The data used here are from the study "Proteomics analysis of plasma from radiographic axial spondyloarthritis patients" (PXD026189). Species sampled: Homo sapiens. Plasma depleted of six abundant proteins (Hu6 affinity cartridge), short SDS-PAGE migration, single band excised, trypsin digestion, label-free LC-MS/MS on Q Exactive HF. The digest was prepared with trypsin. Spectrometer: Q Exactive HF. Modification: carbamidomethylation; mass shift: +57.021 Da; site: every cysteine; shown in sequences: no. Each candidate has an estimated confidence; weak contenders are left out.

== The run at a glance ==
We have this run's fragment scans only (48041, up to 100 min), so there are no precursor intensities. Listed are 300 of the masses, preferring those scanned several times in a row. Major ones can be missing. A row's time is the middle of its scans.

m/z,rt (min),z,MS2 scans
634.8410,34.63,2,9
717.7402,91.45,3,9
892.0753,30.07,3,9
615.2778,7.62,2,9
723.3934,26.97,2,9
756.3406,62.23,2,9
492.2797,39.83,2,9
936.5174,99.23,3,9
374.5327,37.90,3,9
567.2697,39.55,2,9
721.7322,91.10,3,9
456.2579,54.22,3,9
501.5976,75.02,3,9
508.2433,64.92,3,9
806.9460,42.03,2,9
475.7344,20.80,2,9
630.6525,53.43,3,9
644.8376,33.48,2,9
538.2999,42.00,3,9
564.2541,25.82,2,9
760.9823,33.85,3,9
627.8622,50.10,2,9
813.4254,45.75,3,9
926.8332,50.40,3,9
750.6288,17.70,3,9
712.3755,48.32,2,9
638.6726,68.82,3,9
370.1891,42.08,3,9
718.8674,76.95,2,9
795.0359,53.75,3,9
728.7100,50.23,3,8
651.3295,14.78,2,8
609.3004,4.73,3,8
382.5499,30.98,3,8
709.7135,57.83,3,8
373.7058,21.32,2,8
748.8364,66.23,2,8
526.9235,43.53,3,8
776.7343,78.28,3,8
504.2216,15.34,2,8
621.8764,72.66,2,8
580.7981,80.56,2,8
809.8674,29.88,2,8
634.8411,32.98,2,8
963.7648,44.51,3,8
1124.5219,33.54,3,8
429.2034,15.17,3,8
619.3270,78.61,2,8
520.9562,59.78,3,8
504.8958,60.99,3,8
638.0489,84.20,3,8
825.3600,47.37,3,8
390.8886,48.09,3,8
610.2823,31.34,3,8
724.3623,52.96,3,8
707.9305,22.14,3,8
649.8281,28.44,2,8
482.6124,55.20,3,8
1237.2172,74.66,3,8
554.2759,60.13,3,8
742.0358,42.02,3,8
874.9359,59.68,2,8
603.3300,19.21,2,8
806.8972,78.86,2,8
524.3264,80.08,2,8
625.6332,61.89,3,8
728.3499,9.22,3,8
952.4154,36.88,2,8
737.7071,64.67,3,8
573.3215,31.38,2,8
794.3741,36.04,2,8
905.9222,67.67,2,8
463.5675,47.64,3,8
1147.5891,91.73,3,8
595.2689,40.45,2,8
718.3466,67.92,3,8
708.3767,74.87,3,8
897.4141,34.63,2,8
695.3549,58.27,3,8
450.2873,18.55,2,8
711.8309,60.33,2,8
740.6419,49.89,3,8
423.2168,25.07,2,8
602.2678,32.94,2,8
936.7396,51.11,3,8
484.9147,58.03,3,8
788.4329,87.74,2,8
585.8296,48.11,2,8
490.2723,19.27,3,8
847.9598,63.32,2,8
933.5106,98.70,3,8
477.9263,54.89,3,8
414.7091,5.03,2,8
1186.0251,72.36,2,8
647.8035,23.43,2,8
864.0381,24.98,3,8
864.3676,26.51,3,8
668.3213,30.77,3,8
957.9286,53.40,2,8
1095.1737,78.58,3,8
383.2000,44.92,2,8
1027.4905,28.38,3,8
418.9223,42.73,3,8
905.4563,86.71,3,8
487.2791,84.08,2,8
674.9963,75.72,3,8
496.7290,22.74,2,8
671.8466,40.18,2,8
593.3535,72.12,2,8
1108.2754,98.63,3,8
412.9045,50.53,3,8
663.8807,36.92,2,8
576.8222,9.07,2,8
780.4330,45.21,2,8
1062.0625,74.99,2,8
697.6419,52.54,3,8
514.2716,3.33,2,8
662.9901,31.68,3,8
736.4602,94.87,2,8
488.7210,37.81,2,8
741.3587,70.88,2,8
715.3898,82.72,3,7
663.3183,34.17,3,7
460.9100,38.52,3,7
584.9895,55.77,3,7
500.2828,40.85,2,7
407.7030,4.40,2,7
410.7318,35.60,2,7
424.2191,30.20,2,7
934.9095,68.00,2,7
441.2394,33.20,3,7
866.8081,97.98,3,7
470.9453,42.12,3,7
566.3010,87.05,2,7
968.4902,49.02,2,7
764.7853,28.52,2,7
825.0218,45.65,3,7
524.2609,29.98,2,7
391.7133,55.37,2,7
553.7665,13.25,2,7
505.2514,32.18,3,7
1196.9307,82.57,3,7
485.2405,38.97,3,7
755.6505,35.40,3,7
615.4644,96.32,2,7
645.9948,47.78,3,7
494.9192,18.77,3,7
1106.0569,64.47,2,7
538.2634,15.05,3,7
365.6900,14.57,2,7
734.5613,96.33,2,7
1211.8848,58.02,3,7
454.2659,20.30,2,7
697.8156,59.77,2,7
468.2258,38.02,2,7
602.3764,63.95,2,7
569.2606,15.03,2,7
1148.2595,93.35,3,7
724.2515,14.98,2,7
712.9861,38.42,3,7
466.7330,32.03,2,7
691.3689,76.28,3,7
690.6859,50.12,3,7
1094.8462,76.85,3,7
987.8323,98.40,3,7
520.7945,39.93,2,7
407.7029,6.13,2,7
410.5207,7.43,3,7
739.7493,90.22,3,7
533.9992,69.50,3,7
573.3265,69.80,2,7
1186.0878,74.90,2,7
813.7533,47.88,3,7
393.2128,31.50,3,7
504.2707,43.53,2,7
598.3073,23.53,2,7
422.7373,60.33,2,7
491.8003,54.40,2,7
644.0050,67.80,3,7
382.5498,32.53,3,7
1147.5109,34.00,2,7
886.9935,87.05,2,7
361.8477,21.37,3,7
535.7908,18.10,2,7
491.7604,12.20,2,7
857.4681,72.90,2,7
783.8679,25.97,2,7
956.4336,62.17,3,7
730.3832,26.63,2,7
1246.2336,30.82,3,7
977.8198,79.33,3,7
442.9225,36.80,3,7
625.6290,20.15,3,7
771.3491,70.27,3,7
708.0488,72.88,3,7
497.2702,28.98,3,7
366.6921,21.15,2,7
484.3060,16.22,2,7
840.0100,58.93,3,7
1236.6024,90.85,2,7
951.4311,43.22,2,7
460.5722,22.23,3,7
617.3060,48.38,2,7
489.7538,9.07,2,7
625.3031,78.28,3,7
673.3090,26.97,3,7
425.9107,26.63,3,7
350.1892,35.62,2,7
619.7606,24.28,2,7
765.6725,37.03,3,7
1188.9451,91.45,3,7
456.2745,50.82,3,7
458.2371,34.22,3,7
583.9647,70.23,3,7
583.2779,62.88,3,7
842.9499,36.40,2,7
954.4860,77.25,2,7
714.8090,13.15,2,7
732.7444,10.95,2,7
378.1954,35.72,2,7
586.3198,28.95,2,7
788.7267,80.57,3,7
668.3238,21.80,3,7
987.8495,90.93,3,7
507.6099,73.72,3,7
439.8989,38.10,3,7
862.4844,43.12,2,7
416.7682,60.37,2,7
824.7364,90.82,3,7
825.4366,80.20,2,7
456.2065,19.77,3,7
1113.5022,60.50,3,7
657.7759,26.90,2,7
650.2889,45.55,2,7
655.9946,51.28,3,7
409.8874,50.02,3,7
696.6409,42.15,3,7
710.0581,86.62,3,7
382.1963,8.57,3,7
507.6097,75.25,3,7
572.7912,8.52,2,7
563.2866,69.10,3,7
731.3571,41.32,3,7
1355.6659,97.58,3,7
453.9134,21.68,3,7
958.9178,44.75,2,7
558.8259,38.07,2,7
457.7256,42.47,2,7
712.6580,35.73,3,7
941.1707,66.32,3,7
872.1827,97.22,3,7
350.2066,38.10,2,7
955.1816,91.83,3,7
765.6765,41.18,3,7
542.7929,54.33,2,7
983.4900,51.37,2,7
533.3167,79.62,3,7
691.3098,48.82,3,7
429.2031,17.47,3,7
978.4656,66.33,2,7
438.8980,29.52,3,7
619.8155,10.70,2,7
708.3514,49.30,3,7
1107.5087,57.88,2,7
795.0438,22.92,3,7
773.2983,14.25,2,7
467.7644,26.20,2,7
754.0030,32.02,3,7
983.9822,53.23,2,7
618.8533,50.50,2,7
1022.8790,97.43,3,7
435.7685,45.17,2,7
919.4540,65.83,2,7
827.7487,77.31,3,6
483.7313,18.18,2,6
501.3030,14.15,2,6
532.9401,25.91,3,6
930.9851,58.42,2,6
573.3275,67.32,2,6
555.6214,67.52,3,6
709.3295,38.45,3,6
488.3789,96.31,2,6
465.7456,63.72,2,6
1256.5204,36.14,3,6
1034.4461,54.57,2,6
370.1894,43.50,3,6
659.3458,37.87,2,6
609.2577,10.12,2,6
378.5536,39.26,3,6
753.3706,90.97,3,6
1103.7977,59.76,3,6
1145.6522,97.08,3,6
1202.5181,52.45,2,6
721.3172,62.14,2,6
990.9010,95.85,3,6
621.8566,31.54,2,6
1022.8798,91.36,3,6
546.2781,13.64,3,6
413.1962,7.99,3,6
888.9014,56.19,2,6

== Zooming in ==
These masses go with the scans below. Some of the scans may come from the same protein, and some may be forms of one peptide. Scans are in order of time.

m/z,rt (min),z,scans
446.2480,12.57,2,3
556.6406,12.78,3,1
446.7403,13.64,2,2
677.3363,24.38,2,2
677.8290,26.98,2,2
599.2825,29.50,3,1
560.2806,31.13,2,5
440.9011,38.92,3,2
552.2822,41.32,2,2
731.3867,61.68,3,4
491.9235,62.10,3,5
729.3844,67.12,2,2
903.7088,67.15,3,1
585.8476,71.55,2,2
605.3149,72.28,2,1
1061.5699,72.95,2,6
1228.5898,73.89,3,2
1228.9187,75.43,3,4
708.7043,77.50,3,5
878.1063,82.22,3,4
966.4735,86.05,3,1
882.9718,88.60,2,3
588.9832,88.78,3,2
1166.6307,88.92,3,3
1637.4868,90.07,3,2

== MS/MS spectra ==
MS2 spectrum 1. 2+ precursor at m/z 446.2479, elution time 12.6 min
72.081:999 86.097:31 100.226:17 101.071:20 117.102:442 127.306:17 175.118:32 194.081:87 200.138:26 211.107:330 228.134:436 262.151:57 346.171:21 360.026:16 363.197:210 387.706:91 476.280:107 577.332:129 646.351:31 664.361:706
Top hit: VQSTITSR (firm)
Labelled peaks: 72.081 = imm(V), 86.097 = imm(L/I), 101.071 = imm(Q), 175.118 = y1, 200.138 = a2, 211.107 = b2-NH3, 228.134 = b2, 262.151 = y2, 346.171 = y3-NH3, 363.197 = y3, 387.706 = y7-H2O 2+, 476.280 = y4, 577.332 = y5, 646.351 = y6-H2O, 664.361 = y6

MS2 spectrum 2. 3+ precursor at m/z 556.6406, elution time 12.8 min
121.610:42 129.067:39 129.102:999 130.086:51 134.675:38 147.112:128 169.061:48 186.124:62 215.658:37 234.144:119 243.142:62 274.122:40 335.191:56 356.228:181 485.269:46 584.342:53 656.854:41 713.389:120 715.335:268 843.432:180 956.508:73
Top hit: GGKIEVQLKNEHTSK (firm)
Labelled peaks: 129.102 = y1-H2O, 130.086 = y1-NH3, 147.112 = y1, 186.124 = GK internal, 234.144 = y2, 243.142 = b3, 335.191 = y3, 356.228 = b4, 485.269 = b5, 584.342 = b6, 656.854 = y11 2+, 713.389 = y12 2+, 715.335 = y6, 843.432 = y7, 956.508 = y8

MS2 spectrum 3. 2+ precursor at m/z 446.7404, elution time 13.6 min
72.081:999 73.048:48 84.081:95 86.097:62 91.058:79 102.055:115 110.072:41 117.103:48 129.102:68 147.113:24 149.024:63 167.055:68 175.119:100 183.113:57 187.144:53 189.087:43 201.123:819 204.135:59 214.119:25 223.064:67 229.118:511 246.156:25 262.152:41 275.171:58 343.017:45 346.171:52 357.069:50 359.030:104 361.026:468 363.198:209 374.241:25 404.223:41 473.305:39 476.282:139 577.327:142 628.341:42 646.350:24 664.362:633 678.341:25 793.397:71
Compared with scan 1, the neutral mass is about 0.99 Da heavier. Shared peaks include that scan's y1, y2, y3, y4, y5 and y6. Moved by the same mass: that scan's b2 to 229.118.
Top hit: VQ(deam)STITSR (firm)
Labelled peaks: 72.081 = imm(V), 86.097 = imm(L/I), 175.119 = y1, 189.087 = ST internal, 201.123 = a2, 229.118 = b2, 262.152 = y2, 346.171 = y3-NH3, 363.198 = y3, 476.282 = y4, 577.327 = y5, 646.350 = y6-H2O, 664.362 = y6, 793.397 = y7

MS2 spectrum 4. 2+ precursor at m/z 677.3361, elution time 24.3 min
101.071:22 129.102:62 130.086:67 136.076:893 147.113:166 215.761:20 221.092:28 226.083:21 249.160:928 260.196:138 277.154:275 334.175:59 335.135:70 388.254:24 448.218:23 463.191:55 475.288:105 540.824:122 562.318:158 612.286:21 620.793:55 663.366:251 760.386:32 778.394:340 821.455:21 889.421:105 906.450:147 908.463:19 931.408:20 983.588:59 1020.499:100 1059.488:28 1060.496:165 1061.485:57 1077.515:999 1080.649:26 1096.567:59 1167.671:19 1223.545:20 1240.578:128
Top hit: IYGNQDTSSQLK (firm)
Labelled peaks: 101.071 = imm(Q), 129.102 = y1-H2O, 130.086 = y1-NH3, 136.076 = imm(Y), 147.113 = y1, 221.092 = YG internal, 249.160 = a2, 260.196 = y2, 277.154 = b2, 334.175 = b3, 335.135 = YGN internal, 388.254 = y3, 448.218 = b4, 463.191 = YGNQ internal, 475.288 = y4, 562.318 = y5, 620.793 = y11 2+, 663.366 = y6, 760.386 = y7-H2O, 778.394 = y7, 889.421 = y8-NH3, 906.450 = y8, 1020.499 = y9, 1060.496 = y10-NH3, 1077.515 = y10, 1223.545 = y11-NH3, 1240.578 = y11

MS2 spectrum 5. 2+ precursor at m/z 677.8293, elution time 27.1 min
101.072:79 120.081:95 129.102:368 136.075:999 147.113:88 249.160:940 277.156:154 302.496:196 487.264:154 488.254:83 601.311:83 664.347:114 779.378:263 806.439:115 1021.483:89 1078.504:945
Compared with scan 4, the neutral mass is about 0.99 Da heavier. Recurring here: that scan's b2 and y1. Shifted by that mass: scan 4's y6 to 664.347, y7 to 779.378, y9 to 1021.483, y10 to 1078.504.
Top hit: IYGNQDTSSQ(deam)LK (fair)
Labelled peaks: 101.072 = imm(Q), 129.102 = y1-H2O, 136.075 = imm(Y), 147.113 = y1, 249.160 = a2, 277.156 = b2, 664.347 = y6, 779.378 = y7, 1021.483 = y9, 1078.504 = y10

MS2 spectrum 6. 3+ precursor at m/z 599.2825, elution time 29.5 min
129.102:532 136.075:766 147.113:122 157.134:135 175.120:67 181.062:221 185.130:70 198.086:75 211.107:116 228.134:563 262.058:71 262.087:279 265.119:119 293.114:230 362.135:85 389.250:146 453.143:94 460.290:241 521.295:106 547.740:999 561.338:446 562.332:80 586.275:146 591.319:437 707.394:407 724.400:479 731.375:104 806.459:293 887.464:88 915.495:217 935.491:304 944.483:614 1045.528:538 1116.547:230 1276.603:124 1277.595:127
Top hit: VQYECATGYYTAGGKK (firm)
Labelled peaks: 129.102 = y1-H2O, 136.075 = imm(Y), 147.113 = y1, 211.107 = b2-NH3, 228.134 = b2, 265.119 = YT internal, 293.114 = YE internal, 389.250 = y4, 453.143 = YEC internal, 460.290 = y5, 561.338 = y6, 724.400 = y7, 887.464 = y8, 944.483 = y9, 1045.528 = y10, 1276.603 = y12, 1277.595 = y12 13C

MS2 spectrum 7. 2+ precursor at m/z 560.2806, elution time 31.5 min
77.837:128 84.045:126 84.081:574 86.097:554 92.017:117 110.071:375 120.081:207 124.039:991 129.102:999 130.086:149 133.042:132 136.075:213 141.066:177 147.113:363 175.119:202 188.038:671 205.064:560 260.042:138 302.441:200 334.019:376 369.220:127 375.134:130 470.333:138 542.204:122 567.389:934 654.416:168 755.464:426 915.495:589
Top hit: GM(ox)CTSPPLIK (firm)
Labelled peaks: 84.081 = imm(K-NH3), 86.097 = imm(L/I), 129.102 = y1-H2O, 130.086 = y1-NH3, 133.042 = imm(C(cam)), 141.066 = b2-CH4SO, 147.113 = y1, 205.064 = b2, 470.333 = y4, 567.389 = y5, 654.416 = y6, 755.464 = y7, 915.495 = y8

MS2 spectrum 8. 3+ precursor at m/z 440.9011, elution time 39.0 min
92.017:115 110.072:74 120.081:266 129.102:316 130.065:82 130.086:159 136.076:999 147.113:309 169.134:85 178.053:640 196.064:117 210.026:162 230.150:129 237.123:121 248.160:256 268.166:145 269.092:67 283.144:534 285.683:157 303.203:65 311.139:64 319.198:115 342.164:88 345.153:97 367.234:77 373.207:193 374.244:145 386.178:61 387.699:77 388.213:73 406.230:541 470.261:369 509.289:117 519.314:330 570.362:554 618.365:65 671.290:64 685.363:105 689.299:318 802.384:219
Top hit: TW(ox)RNDLISATK (fair)
Labelled peaks: 129.102 = y1-H2O, 130.086 = y1-NH3, 147.113 = y1, 230.150 = y2-H2O, 248.160 = y2, 319.198 = y3, 345.153 = b5 2+, 373.207 = ISAT internal, 386.178 = RND internal, 406.230 = y4, 509.289 = y9 2+, 519.314 = y5, 671.290 = b5-H2O, 689.299 = b5, 802.384 = b6

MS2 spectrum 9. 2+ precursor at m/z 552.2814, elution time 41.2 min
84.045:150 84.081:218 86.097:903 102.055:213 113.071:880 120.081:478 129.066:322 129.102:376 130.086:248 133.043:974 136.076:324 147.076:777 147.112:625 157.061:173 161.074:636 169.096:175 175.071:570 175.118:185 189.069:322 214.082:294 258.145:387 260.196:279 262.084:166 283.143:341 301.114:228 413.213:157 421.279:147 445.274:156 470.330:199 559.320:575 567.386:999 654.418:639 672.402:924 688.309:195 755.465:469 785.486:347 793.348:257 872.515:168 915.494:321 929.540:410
Compared with scan 7, the neutral mass is about 16.00 Da lighter. The peaks in common include scan 7's y1, y4, y5, y6, y7 and y8. Moved by the same mass: that scan's b2 to 189.069.
Top hit: GMCTSPPLIK (firm)
Labelled peaks: 84.081 = imm(K-NH3), 86.097 = imm(L/I), 129.102 = y1-H2O, 130.086 = y1-NH3, 133.043 = imm(C(cam)), 147.112 = y1, 161.074 = a2, 189.069 = b2, 260.196 = y2, 421.279 = PPLI internal, 470.330 = y4, 567.386 = y5, 654.418 = y6, 755.465 = y7, 915.494 = y8

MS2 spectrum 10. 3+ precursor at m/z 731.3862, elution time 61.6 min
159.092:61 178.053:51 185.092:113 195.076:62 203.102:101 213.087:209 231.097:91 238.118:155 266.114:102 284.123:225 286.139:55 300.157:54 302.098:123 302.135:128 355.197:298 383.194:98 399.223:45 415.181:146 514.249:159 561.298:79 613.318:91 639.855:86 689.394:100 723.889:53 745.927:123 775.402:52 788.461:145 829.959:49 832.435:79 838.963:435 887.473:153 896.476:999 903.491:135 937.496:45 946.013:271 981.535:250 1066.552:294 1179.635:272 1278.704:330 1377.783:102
Top hit: ETAVDGELVVLYDVKREEK (firm)
Labelled peaks: 203.102 = y3 2+, 213.087 = b2-H2O, 231.097 = b2, 284.123 = b3-H2O, 286.139 = AVD internal, 300.157 = GEL internal, 302.098 = DGE internal, 302.135 = b3, 383.194 = b4-H2O, 399.223 = GELV internal, 415.181 = DGEL internal, 561.298 = y4, 639.855 = y10 2+, 689.394 = y5, 745.927 = y12 2+, 788.461 = y6, 829.959 = y14-H2O 2+, 838.963 = y14 2+, 887.473 = y15-H2O 2+, 896.476 = y15 2+, 903.491 = y7, 937.496 = y16-NH3 2+, 946.013 = y16 2+, 981.535 = y17 2+, 1066.552 = y8, 1179.635 = y9, 1278.704 = y10, 1377.783 = y11

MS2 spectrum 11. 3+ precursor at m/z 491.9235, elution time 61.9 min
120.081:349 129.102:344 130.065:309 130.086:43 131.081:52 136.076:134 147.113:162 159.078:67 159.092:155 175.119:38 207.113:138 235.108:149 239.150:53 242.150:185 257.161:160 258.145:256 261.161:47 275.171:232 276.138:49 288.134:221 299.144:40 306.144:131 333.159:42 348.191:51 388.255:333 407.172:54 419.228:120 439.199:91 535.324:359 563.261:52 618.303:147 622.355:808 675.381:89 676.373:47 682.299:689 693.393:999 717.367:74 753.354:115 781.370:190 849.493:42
Top hit: M(ox)KYWGVASFLQK (firm)
Labelled peaks: 120.081 = imm(F), 129.102 = y1-H2O, 130.086 = y1-NH3, 131.081 = AS-CO internal, 136.076 = imm(Y), 147.113 = y1, 159.078 = AS internal, 159.092 = imm(W), 207.113 = SF-CO internal, 235.108 = SF internal, 242.150 = LQ internal, 257.161 = y2-H2O, 258.145 = y2-NH3, 261.161 = FL internal, 275.171 = y2, 276.138 = b2, 288.134 = ASF-H2O internal, 306.144 = ASF internal, 348.191 = SFL internal, 388.255 = y3, 407.172 = YWG internal, 419.228 = ASFL internal, 439.199 = b3, 535.324 = y4, 618.303 = b5-CH4SO, 622.355 = y5, 675.381 = y6-H2O, 682.299 = b5, 693.393 = y6, 717.367 = b6-CH4SO, 781.370 = b6

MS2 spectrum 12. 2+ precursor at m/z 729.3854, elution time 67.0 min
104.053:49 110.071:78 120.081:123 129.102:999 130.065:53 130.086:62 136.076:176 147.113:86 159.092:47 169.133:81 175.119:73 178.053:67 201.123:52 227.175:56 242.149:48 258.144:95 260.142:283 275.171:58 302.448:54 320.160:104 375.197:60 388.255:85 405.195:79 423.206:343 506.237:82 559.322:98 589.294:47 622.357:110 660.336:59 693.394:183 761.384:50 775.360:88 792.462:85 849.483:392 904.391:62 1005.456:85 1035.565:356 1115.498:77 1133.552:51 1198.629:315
Compared with scan 11, the neutral mass is about 15.99 Da lighter. The peaks in common include that scan's y1, y2, y3, y5 and y6. Shifted by that mass: that scan's b2 to 260.142, b3 to 423.206.
Top hit: MKYWGVASFLQK (firm)
Labelled peaks: 104.053 = imm(M), 120.081 = imm(F), 129.102 = y1-H2O, 130.086 = y1-NH3, 136.076 = imm(Y), 147.113 = y1, 159.092 = imm(W), 242.149 = LQ internal, 258.144 = y2-NH3, 260.142 = b2, 275.171 = y2, 388.255 = y3, 405.195 = b3-H2O, 423.206 = b3, 506.237 = YWGV internal, 622.357 = y5, 693.394 = y6, 792.462 = y7, 849.483 = y8, 1035.565 = y9, 1198.629 = y10

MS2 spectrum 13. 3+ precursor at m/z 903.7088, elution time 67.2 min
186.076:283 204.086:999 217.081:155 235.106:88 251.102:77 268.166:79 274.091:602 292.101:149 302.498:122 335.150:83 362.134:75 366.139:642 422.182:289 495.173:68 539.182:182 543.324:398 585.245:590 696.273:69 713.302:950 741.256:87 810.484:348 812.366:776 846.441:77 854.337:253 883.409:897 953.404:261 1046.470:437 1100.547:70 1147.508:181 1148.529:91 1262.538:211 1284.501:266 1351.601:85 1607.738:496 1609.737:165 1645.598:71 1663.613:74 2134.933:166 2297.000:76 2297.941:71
Top hit: GNDDHW(ox)IVDTDYDTYAVQYSCR (fair)
Labelled peaks: 217.081 = DT internal, 235.106 = YA internal, 251.102 = YS internal, 335.150 = y2, 362.134 = b6-H2O 2+, 422.182 = y3, 495.173 = DTDY internal, 539.182 = b5, 585.245 = y4, 696.273 = y5-NH3, 713.302 = y5, 741.256 = b6, 812.366 = y6, 854.337 = b7, 883.409 = y7, 953.404 = b8, 1046.470 = y8, 1147.508 = y9, 1262.538 = y10, 1284.501 = b11

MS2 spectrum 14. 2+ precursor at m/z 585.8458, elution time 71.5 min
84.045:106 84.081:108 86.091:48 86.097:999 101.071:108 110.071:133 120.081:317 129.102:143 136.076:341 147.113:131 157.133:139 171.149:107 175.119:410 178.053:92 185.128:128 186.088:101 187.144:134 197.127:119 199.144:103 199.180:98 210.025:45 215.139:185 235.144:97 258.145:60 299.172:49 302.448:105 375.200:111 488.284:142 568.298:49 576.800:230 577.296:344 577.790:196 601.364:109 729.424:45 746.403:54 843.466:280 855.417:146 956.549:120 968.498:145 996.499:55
Top hit: LTINQLLAER (firm)
Labelled peaks: 84.045 = imm(E-H2O), 86.097 = imm(L/I), 101.071 = imm(Q), 157.133 = LA-CO internal, 175.119 = y1, 185.128 = LA internal, 187.144 = a2, 197.127 = b2-H2O, 215.139 = b2, 375.200 = y3, 488.284 = y4, 601.364 = y5, 729.424 = y6, 843.466 = y7, 956.549 = y8

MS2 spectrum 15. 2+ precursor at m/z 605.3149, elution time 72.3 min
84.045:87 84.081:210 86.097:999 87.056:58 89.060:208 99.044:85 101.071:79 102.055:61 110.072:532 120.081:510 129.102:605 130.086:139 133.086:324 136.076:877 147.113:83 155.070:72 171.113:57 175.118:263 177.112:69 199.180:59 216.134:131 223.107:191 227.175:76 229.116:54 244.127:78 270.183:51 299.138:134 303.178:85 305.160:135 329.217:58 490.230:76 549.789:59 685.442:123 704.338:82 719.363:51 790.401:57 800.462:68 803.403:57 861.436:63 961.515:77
Top hit: unassigned

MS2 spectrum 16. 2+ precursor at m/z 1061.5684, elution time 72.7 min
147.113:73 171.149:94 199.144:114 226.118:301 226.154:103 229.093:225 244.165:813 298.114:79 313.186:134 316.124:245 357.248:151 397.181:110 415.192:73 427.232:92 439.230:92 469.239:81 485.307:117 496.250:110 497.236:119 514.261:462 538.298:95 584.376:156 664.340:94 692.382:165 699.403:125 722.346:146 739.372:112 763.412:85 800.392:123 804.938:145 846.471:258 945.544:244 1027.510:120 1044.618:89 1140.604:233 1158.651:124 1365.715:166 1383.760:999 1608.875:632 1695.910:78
Top hit: VVNNSPQPQNVVFDVQIPK (firm)
Labelled peaks: 147.113 = y1, 171.149 = a2, 199.144 = b2, 226.118 = PQ internal, 226.154 = y2-H2O, 229.093 = NN internal, 244.165 = y2, 298.114 = NNS-H2O internal, 313.186 = b3, 316.124 = NNS internal, 357.248 = y3, 415.192 = VNNS internal, 427.232 = b4, 439.230 = PQNV internal, 485.307 = y4, 496.250 = b5-H2O, 497.236 = b5-NH3, 514.261 = b5, 538.298 = PQNVV internal, 584.376 = y5, 664.340 = PQPQNV internal, 692.382 = y12 2+, 699.403 = y6, 722.346 = b7-NH3, 739.372 = b7, 804.938 = y14 2+, 846.471 = y7, 945.544 = y8, 1158.651 = y10, 1383.760 = y12, 1608.875 = y14, 1695.910 = y15

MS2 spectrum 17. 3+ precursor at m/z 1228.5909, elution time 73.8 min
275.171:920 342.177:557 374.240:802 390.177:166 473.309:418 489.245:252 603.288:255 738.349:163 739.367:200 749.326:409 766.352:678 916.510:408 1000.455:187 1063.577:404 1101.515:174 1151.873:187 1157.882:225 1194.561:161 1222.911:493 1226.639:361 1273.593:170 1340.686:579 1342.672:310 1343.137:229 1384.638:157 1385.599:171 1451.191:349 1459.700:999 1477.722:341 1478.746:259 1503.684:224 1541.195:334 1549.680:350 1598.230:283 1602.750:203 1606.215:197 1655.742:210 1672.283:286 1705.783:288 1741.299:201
Top hit: NVQFNYPHTSVTDVTQNNFHNYFGGSEIVVAGK (firm)
Labelled peaks: 275.171 = y3, 342.177 = b3, 374.240 = y4, 390.177 = QFN internal, 473.309 = y5, 489.245 = b4, 603.288 = b5, 739.367 = y14 2+, 749.326 = b6-NH3, 766.352 = b6, 916.510 = y10, 1000.455 = b8, 1063.577 = y11, 1101.515 = b9, 1222.911 = precursor-NH3 3+, 1226.639 = y12, 1340.686 = y13, 1384.638 = b23 2+, 1451.191 = y27-NH3 2+, 1459.700 = y27 2+, 1477.722 = y14, 1503.684 = b13, 1549.680 = b27 2+, 1602.750 = b14, 1606.215 = b28 2+, 1655.742 = b29 2+

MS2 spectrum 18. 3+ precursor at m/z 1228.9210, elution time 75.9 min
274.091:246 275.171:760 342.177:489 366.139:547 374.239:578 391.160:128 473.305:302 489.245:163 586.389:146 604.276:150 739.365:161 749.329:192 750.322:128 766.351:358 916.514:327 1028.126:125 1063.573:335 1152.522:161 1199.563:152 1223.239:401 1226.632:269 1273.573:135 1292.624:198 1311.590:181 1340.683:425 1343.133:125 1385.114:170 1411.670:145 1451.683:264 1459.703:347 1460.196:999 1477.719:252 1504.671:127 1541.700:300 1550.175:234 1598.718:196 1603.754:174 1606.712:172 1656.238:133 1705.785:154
Top hit: NVQFNYPHTSVTDVTQ(deam)NNFHNYFGGSEIVVAGK (speculative); alternatively NVQFNYPHTSVTDVTQN(deam)NFHNYFGGSEIVVAGK (speculative); alternatively NVQFNYPHTSVTDVTQNN(deam)FHNYFGGSEIVVAGK (speculative)
These differ only in where the modification sits.
Labelled peaks (top candidate): 275.171 = y3, 342.177 = b3, 374.239 = y4, 473.305 = y5, 489.245 = b4, 586.389 = y6, 739.365 = y14 2+, 749.329 = b6-NH3, 766.351 = b6, 916.514 = y10, 1063.573 = y11, 1199.563 = y22 2+, 1223.239 = precursor-NH3 3+, 1226.632 = y12, 1292.624 = y24 2+, 1311.590 = b22 2+, 1340.683 = y13, 1343.133 = y25 2+, 1385.114 = b23 2+, 1411.670 = y26 2+, 1451.683 = y27-NH3 2+, 1460.196 = y27 2+, 1477.719 = y14, 1550.175 = b27 2+, 1606.712 = b28 2+, 1656.238 = b29 2+, 1705.785 = b30 2+

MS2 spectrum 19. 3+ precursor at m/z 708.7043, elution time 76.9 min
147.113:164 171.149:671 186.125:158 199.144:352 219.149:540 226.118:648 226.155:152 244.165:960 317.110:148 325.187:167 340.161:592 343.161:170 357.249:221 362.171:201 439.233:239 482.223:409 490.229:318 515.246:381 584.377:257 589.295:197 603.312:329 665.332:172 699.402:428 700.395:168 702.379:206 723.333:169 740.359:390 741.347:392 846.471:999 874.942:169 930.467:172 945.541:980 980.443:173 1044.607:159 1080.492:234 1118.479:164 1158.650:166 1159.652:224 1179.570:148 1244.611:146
Top hit: VVN(deam)NSPQ(deam)PQNVVFDVQIPK (speculative); alternatively VVNN(deam)SPQ(deam)PQNVVFDVQIPK (speculative); alternatively VVN(deam)NSPQPQ(deam)NVVFDVQIPK (speculative); alternatively VVNN(deam)SPQPQ(deam)NVVFDVQIPK (speculative)
These differ only in where the modification sits.
Labelled peaks (top candidate): 147.113 = y1, 171.149 = a2, 199.144 = b2, 226.118 = PQ internal, 226.155 = y2-H2O, 244.165 = y2, 317.110 = N(deam)NS internal, 340.161 = PQN internal, 343.161 = DVQ internal, 357.249 = y3, 362.171 = VFD internal, 439.233 = PQNV internal, 490.229 = FDVQ internal, 515.246 = b5, 584.377 = y5, 699.402 = y6, 723.333 = b7-H2O, 741.347 = b7, 846.471 = y7, 945.541 = y8, 1044.607 = y9, 1080.492 = b10, 1158.650 = y10, 1159.652 = y10 13C, 1179.570 = b11

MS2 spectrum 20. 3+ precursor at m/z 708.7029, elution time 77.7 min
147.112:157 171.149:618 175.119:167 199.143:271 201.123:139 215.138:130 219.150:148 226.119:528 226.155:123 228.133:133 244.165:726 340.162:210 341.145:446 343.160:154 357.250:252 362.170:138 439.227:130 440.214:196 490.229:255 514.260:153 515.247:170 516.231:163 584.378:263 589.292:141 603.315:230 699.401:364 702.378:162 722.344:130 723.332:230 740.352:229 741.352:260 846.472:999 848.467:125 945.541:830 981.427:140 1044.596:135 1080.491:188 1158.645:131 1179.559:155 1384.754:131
Top hit: VVNNSPQ(deam)PQ(deam)NVVFDVQIPK (tentative); alternatively VVNN(deam)SPQPQ(deam)NVVFDVQIPK (speculative); alternatively VVN(deam)NSPQPQ(deam)NVVFDVQIPK (speculative)
These differ only in where the modification sits.
Labelled peaks (top candidate): 147.112 = y1, 171.149 = a2, 199.143 = b2, 226.155 = y2-H2O, 228.133 = VQ internal, 244.165 = y2, 341.145 = PQ(deam)N internal, 343.160 = Q(deam)NV internal, 357.250 = y3, 362.170 = VFD internal, 440.214 = PQ(deam)NV internal, 490.229 = FDVQ internal, 514.260 = b5, 584.378 = y5, 699.401 = y6, 722.344 = b7-H2O, 723.332 = b7-NH3, 740.352 = b7, 846.472 = y7, 945.541 = y8, 1044.596 = y9, 1080.491 = b10, 1158.645 = y10, 1179.559 = b11, 1384.754 = y12

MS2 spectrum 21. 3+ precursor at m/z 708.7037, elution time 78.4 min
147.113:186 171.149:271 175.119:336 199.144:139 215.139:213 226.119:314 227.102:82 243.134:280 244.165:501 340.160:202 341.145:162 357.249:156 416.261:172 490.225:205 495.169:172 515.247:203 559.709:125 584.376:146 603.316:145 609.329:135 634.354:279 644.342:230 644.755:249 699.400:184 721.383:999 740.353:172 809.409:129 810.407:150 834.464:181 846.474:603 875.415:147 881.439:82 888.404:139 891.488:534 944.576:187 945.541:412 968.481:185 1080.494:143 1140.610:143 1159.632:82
Top hit: VVNN(deam)SPQPQN(deam)VVFDVQIPK (tentative); alternatively VVN(deam)NSPQPQN(deam)VVFDVQIPK (tentative)
These differ only in where the modification sits.
Labelled peaks (top candidate): 147.113 = y1, 171.149 = a2, 199.144 = b2, 244.165 = y2, 341.145 = PQN(deam) internal, 357.249 = y3, 490.225 = FDVQ internal, 515.247 = b5, 584.376 = y5, 699.400 = y6, 740.353 = b7, 846.474 = y7, 945.541 = y8, 1080.494 = b10, 1159.632 = y10

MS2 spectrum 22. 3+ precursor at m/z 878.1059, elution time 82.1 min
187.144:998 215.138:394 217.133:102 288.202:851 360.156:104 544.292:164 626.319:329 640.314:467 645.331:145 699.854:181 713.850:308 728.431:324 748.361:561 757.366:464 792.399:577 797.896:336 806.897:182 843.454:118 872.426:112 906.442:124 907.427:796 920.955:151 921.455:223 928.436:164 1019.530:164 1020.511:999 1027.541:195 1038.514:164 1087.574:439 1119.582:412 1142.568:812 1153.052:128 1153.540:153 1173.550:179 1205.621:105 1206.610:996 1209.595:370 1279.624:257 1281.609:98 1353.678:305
Top hit: TILDDLRAEDHFSVIDFNQN(deam)IR (good); alternatively TILDDLRAEDHFSVIDFNQ(deam)NIR (speculative)
These differ only in where the modification sits.
Labelled peaks (top candidate): 187.144 = a2, 215.138 = b2, 288.202 = y2, 640.314 = b11 2+, 645.331 = y5, 713.850 = b12 2+, 748.361 = b13-H2O 2+, 757.366 = b13 2+, 792.399 = y6, 797.896 = b14-H2O 2+, 806.897 = b14 2+, 872.426 = precursor-NH3 3+, 907.427 = y7, 920.955 = b16 2+, 921.455 = b16 2+ 13C, 1020.511 = y8, 1027.541 = b9, 1119.582 = y9, 1142.568 = b10, 1153.052 = y19 2+, 1206.610 = y10, 1209.595 = y20 2+, 1279.624 = b11, 1353.678 = y11

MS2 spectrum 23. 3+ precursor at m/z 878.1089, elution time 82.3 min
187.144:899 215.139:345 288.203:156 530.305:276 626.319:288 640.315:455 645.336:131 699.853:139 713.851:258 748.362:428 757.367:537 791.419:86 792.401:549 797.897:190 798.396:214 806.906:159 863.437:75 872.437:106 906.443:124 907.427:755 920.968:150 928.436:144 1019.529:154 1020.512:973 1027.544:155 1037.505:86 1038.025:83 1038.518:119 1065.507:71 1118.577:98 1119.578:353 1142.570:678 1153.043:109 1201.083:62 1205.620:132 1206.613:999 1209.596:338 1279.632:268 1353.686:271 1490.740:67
Same precursor as scan 22 and at about the same time. A modification may sit on another residue here, which would move the fragments between the two sites. Recurring here: scan 22's y6, y7, y8, y9, y10, y11, y19 2+ and y20 2+.
Top hit: TILDDLRAEDHFSVIDFN(deam)QNIR (good); alternatively TILDDLRAEDHFSVIDFNQN(deam)IR (speculative)
These differ only in where the modification sits.
Labelled peaks (top candidate): 187.144 = a2, 215.139 = b2, 288.203 = y2, 530.305 = y4, 640.315 = b11 2+, 645.336 = y5, 713.851 = b12 2+, 748.362 = b13-H2O 2+, 757.367 = b13 2+, 792.401 = y6, 797.897 = b14-H2O 2+, 798.396 = b14-NH3 2+, 806.906 = b14 2+, 863.437 = b15 2+, 872.437 = precursor-NH3 3+, 907.427 = y7, 920.968 = b16 2+, 1020.512 = y8, 1027.544 = b9, 1038.025 = y17 2+, 1038.518 = y17 2+ 13C, 1119.578 = y9, 1142.570 = b10, 1153.043 = y19 2+, 1201.083 = y20-NH3 2+, 1206.613 = y10, 1209.596 = y20 2+, 1279.632 = b11, 1353.686 = y11, 1490.740 = y12

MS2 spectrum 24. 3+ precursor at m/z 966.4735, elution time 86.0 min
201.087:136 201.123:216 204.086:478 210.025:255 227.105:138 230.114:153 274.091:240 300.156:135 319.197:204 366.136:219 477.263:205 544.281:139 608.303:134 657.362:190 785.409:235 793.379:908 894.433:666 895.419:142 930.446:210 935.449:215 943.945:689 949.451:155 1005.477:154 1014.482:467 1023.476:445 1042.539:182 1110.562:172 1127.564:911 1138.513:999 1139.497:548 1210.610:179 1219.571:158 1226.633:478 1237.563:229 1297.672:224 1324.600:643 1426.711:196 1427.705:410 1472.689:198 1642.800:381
Top hit: PEGLFLQDNIVAEFSVDETGQMSATAK (firm)
Labelled peaks: 201.087 = AE internal, 201.123 = y2-NH3, 227.105 = b2, 300.156 = EGL internal, 319.197 = y3, 477.263 = y5, 544.281 = b5, 608.303 = y6, 657.362 = b6, 785.409 = b7, 793.379 = y8, 894.433 = y9, 1005.477 = y10-H2O, 1014.482 = b9, 1023.476 = y10, 1110.562 = b10-NH3, 1127.564 = b10, 1138.513 = y11, 1219.571 = y12-H2O, 1226.633 = b11, 1237.563 = y12, 1297.672 = b12, 1324.600 = y13, 1426.711 = b13, 1642.800 = b15-H2O

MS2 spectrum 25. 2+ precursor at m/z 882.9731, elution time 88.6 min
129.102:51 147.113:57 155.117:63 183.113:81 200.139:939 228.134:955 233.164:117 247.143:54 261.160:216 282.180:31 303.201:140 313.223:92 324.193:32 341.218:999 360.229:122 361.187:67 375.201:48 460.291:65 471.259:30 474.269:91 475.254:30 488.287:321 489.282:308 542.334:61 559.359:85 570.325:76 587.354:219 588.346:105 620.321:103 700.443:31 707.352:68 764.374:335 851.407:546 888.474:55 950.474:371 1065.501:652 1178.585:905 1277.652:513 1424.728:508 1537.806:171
Top hit: NILFVIDVSGSMWGVK (firm)
Labelled peaks: 129.102 = y1-H2O, 147.113 = y1, 200.139 = a2, 228.134 = b2, 233.164 = LF-CO internal, 247.143 = FV internal, 261.160 = LF internal, 303.201 = y3, 313.223 = a3, 324.193 = b3-NH3, 341.218 = b3, 360.229 = LFV internal, 460.291 = a4, 471.259 = b4-NH3, 475.254 = FVID internal, 488.287 = b4, 489.282 = y4, 559.359 = a5, 570.325 = b5-NH3, 587.354 = b5, 620.321 = y5, 700.443 = b6, 707.352 = y6, 764.374 = y7, 851.407 = y8, 950.474 = y9, 1065.501 = y10, 1178.585 = y11, 1277.652 = y12, 1424.728 = y13, 1537.806 = y14

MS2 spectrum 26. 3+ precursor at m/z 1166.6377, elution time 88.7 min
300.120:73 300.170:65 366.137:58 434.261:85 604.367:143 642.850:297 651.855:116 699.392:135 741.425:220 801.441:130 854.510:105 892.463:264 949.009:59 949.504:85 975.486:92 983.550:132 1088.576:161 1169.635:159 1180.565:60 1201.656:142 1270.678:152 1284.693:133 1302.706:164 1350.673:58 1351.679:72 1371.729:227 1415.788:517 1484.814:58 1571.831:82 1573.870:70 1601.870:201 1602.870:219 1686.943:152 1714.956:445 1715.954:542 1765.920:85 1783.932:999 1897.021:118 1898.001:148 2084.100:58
Top hit: VETVDRFQILTLWLPDSLTTWEIHGLSLSK (good)
Labelled peaks: 300.120 = PDS internal, 300.170 = LW internal, 434.261 = y4, 604.367 = y6, 642.850 = b11-H2O 2+, 651.855 = b11 2+, 699.392 = b12-H2O 2+, 741.425 = y7, 801.441 = b13 2+, 854.510 = y8, 892.463 = y16 2+, 949.009 = y17 2+, 949.504 = y17 2+ 13C, 975.486 = b8, 983.550 = y9, 1088.576 = b9, 1169.635 = y10, 1201.656 = b10, 1270.678 = y11, 1284.693 = b11-H2O, 1302.706 = b11, 1371.729 = y12, 1415.788 = b12, 1484.814 = y13, 1571.831 = y14, 1573.870 = a13, 1601.870 = b13, 1602.870 = b13 13C, 1714.956 = b14, 1715.954 = b14 13C, 1765.920 = y16-H2O, 1783.932 = y16, 1897.021 = y17

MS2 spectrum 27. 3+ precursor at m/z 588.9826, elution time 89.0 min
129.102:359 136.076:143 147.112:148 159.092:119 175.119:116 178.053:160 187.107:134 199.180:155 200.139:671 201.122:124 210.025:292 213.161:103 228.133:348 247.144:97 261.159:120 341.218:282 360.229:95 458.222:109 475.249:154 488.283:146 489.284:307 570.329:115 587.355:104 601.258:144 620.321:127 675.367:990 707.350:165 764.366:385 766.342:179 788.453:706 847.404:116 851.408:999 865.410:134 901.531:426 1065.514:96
Same neutral mass as scan 25, at another charge and at about the same time. Shared peaks include scan 25's b5, y1, y4, y5, y6, y7, y8 and y10.
Top hit: NILFVIDVSGSMWGVK (firm)
Labelled peaks: 129.102 = y1-H2O, 147.112 = y1, 159.092 = imm(W), 187.107 = VS internal, 200.139 = a2, 213.161 = VI internal, 228.133 = b2, 247.144 = FV internal, 261.159 = LF internal, 341.218 = b3, 360.229 = LFV internal, 488.283 = b4, 489.284 = y4, 570.329 = b5-NH3, 587.355 = b5, 620.321 = y5, 707.350 = y6, 764.366 = y7, 851.408 = y8, 1065.514 = y10
Looks chimeric with: DM(ox)ALTAFVLISLQEAK (3+), giving 475.249 = y4, 675.367 = y6, 766.342 = b7, 788.453 = y7, 865.410 = b8, 901.531 = y8

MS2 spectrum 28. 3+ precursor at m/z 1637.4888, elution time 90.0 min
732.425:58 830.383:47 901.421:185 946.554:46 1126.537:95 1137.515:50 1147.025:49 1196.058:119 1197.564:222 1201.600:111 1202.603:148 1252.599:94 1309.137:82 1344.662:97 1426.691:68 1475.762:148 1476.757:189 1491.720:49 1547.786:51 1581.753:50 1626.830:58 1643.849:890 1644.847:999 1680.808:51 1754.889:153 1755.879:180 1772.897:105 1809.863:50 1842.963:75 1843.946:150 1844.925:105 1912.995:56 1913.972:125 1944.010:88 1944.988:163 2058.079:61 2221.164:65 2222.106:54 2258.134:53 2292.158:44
Top hit: FLEQQNQVLQTKWELLQQVDTSTRTHNLEPYFESFINNLR at M+3 (speculative); alternatively FLEQQNQVLQTKWELLQQVDTSTRTHNLEPYFESFIN(deam)NLR at M+2 (speculative); alternatively FLEQQNQVLQTKWELLQ(deam)QVDTSTRTHNLEPYFESFINNLR at M+2 (speculative); alternatively FLEQQNQVLQTKWELLQQ(deam)VDTSTRTHNLEPYFESFINNLR at M+2 (speculative)
The extra dalton could be deamidation or an isotope peak.
Labelled peaks (top candidate): 1626.830 = b13-NH3, 1643.849 = b13, 1644.847 = b13 13C, 1754.889 = b29 2+, 1755.879 = y14, 1772.897 = b14

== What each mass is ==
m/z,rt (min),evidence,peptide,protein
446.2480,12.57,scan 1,VQSTITSR,ITIH2
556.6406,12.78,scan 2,GGKIEVQLKNEHTSK,PROS1
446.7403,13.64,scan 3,VQ(deam)STITSR,ITIH2
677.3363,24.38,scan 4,IYGNQDTSSQLK,ITIH2
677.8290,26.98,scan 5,IYGNQDTSSQ(deam)LK (uncertain),"ITIH2, if the peptide is right"
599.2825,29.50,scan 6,VQYECATGYYTAGGKK,F13B
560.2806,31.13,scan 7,GM(ox)CTSPPLIK,F13B
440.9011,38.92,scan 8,TW(ox)RNDLISATK (uncertain),"ITIH2, if the peptide is right"
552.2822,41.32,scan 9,GMCTSPPLIK,F13B
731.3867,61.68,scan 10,ETAVDGELVVLYDVKREEK,ITIH2
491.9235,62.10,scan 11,M(ox)KYWGVASFLQK,RBP4
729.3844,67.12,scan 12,MKYWGVASFLQK,RBP4
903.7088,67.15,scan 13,GNDDHW(ox)IVDTDYDTYAVQYSCR (uncertain),"RBP4, if the peptide is right"
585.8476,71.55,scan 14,LTINQLLAER,ITIH2
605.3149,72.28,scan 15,unlabelled,-
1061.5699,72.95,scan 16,VVNNSPQPQNVVFDVQIPK,ITIH2
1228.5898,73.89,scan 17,NVQFNYPHTSVTDVTQNNFHNYFGGSEIVVAGK,ITIH2
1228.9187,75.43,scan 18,NVQFNYPHTSVTDVTQ(deam)NNFHNYFGGSEIVVAGK (only a guess),"ITIH2, if the peptide is right"
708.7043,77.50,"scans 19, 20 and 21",VVNN(deam)SPQPQN(deam)VVFDVQIPK (site uncertain),ITIH2
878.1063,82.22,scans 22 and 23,TILDDLRAEDHFSVIDFN(deam)QNIR (site uncertain),ITIH2
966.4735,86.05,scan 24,PEGLFLQDNIVAEFSVDETGQMSATAK,RBP4
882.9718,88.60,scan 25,NILFVIDVSGSMWGVK,ITIH2
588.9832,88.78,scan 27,NILFVIDVSGSMWGVK,ITIH2
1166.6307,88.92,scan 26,VETVDRFQILTLWLPDSLTTWEIHGLSLSK,C4A (or a close relative)
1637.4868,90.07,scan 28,FLEQQNQVLQTKWELLQQVDTSTRTHNLEPYFESFINNLR at M+3 (only a guess),"KRT1 (or a close relative), a contaminant, if the peptide is right"

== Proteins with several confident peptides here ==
- Scans 1, 3, 4, 10, 14, 16, 17, 19, 20, 21, 22, 23, 25 and 27: 8 peptides of Inter-alpha-trypsin inhibitor heavy chain H2 (ITIH2, P19823). These scans cover residues 77-84, 94-112, 266-284, 310-325, 335-356, 476-487, 500-532 and 587-596 of its 946 residues. Scans 5, 8 and 18 may belong here too.
- Scans 6, 7 and 9: 2 peptides of Coagulation factor XIII B chain (F13B, P05160). These scans cover residues 176-191 and 522-531 of its 661 residues.
- Scans 11, 12 and 24: 2 peptides of Retinol-binding protein 4 (RBP4, P02753). These scans cover residues 50-76 and 106-117 of its 201 residues. Scan 13 may belong here too.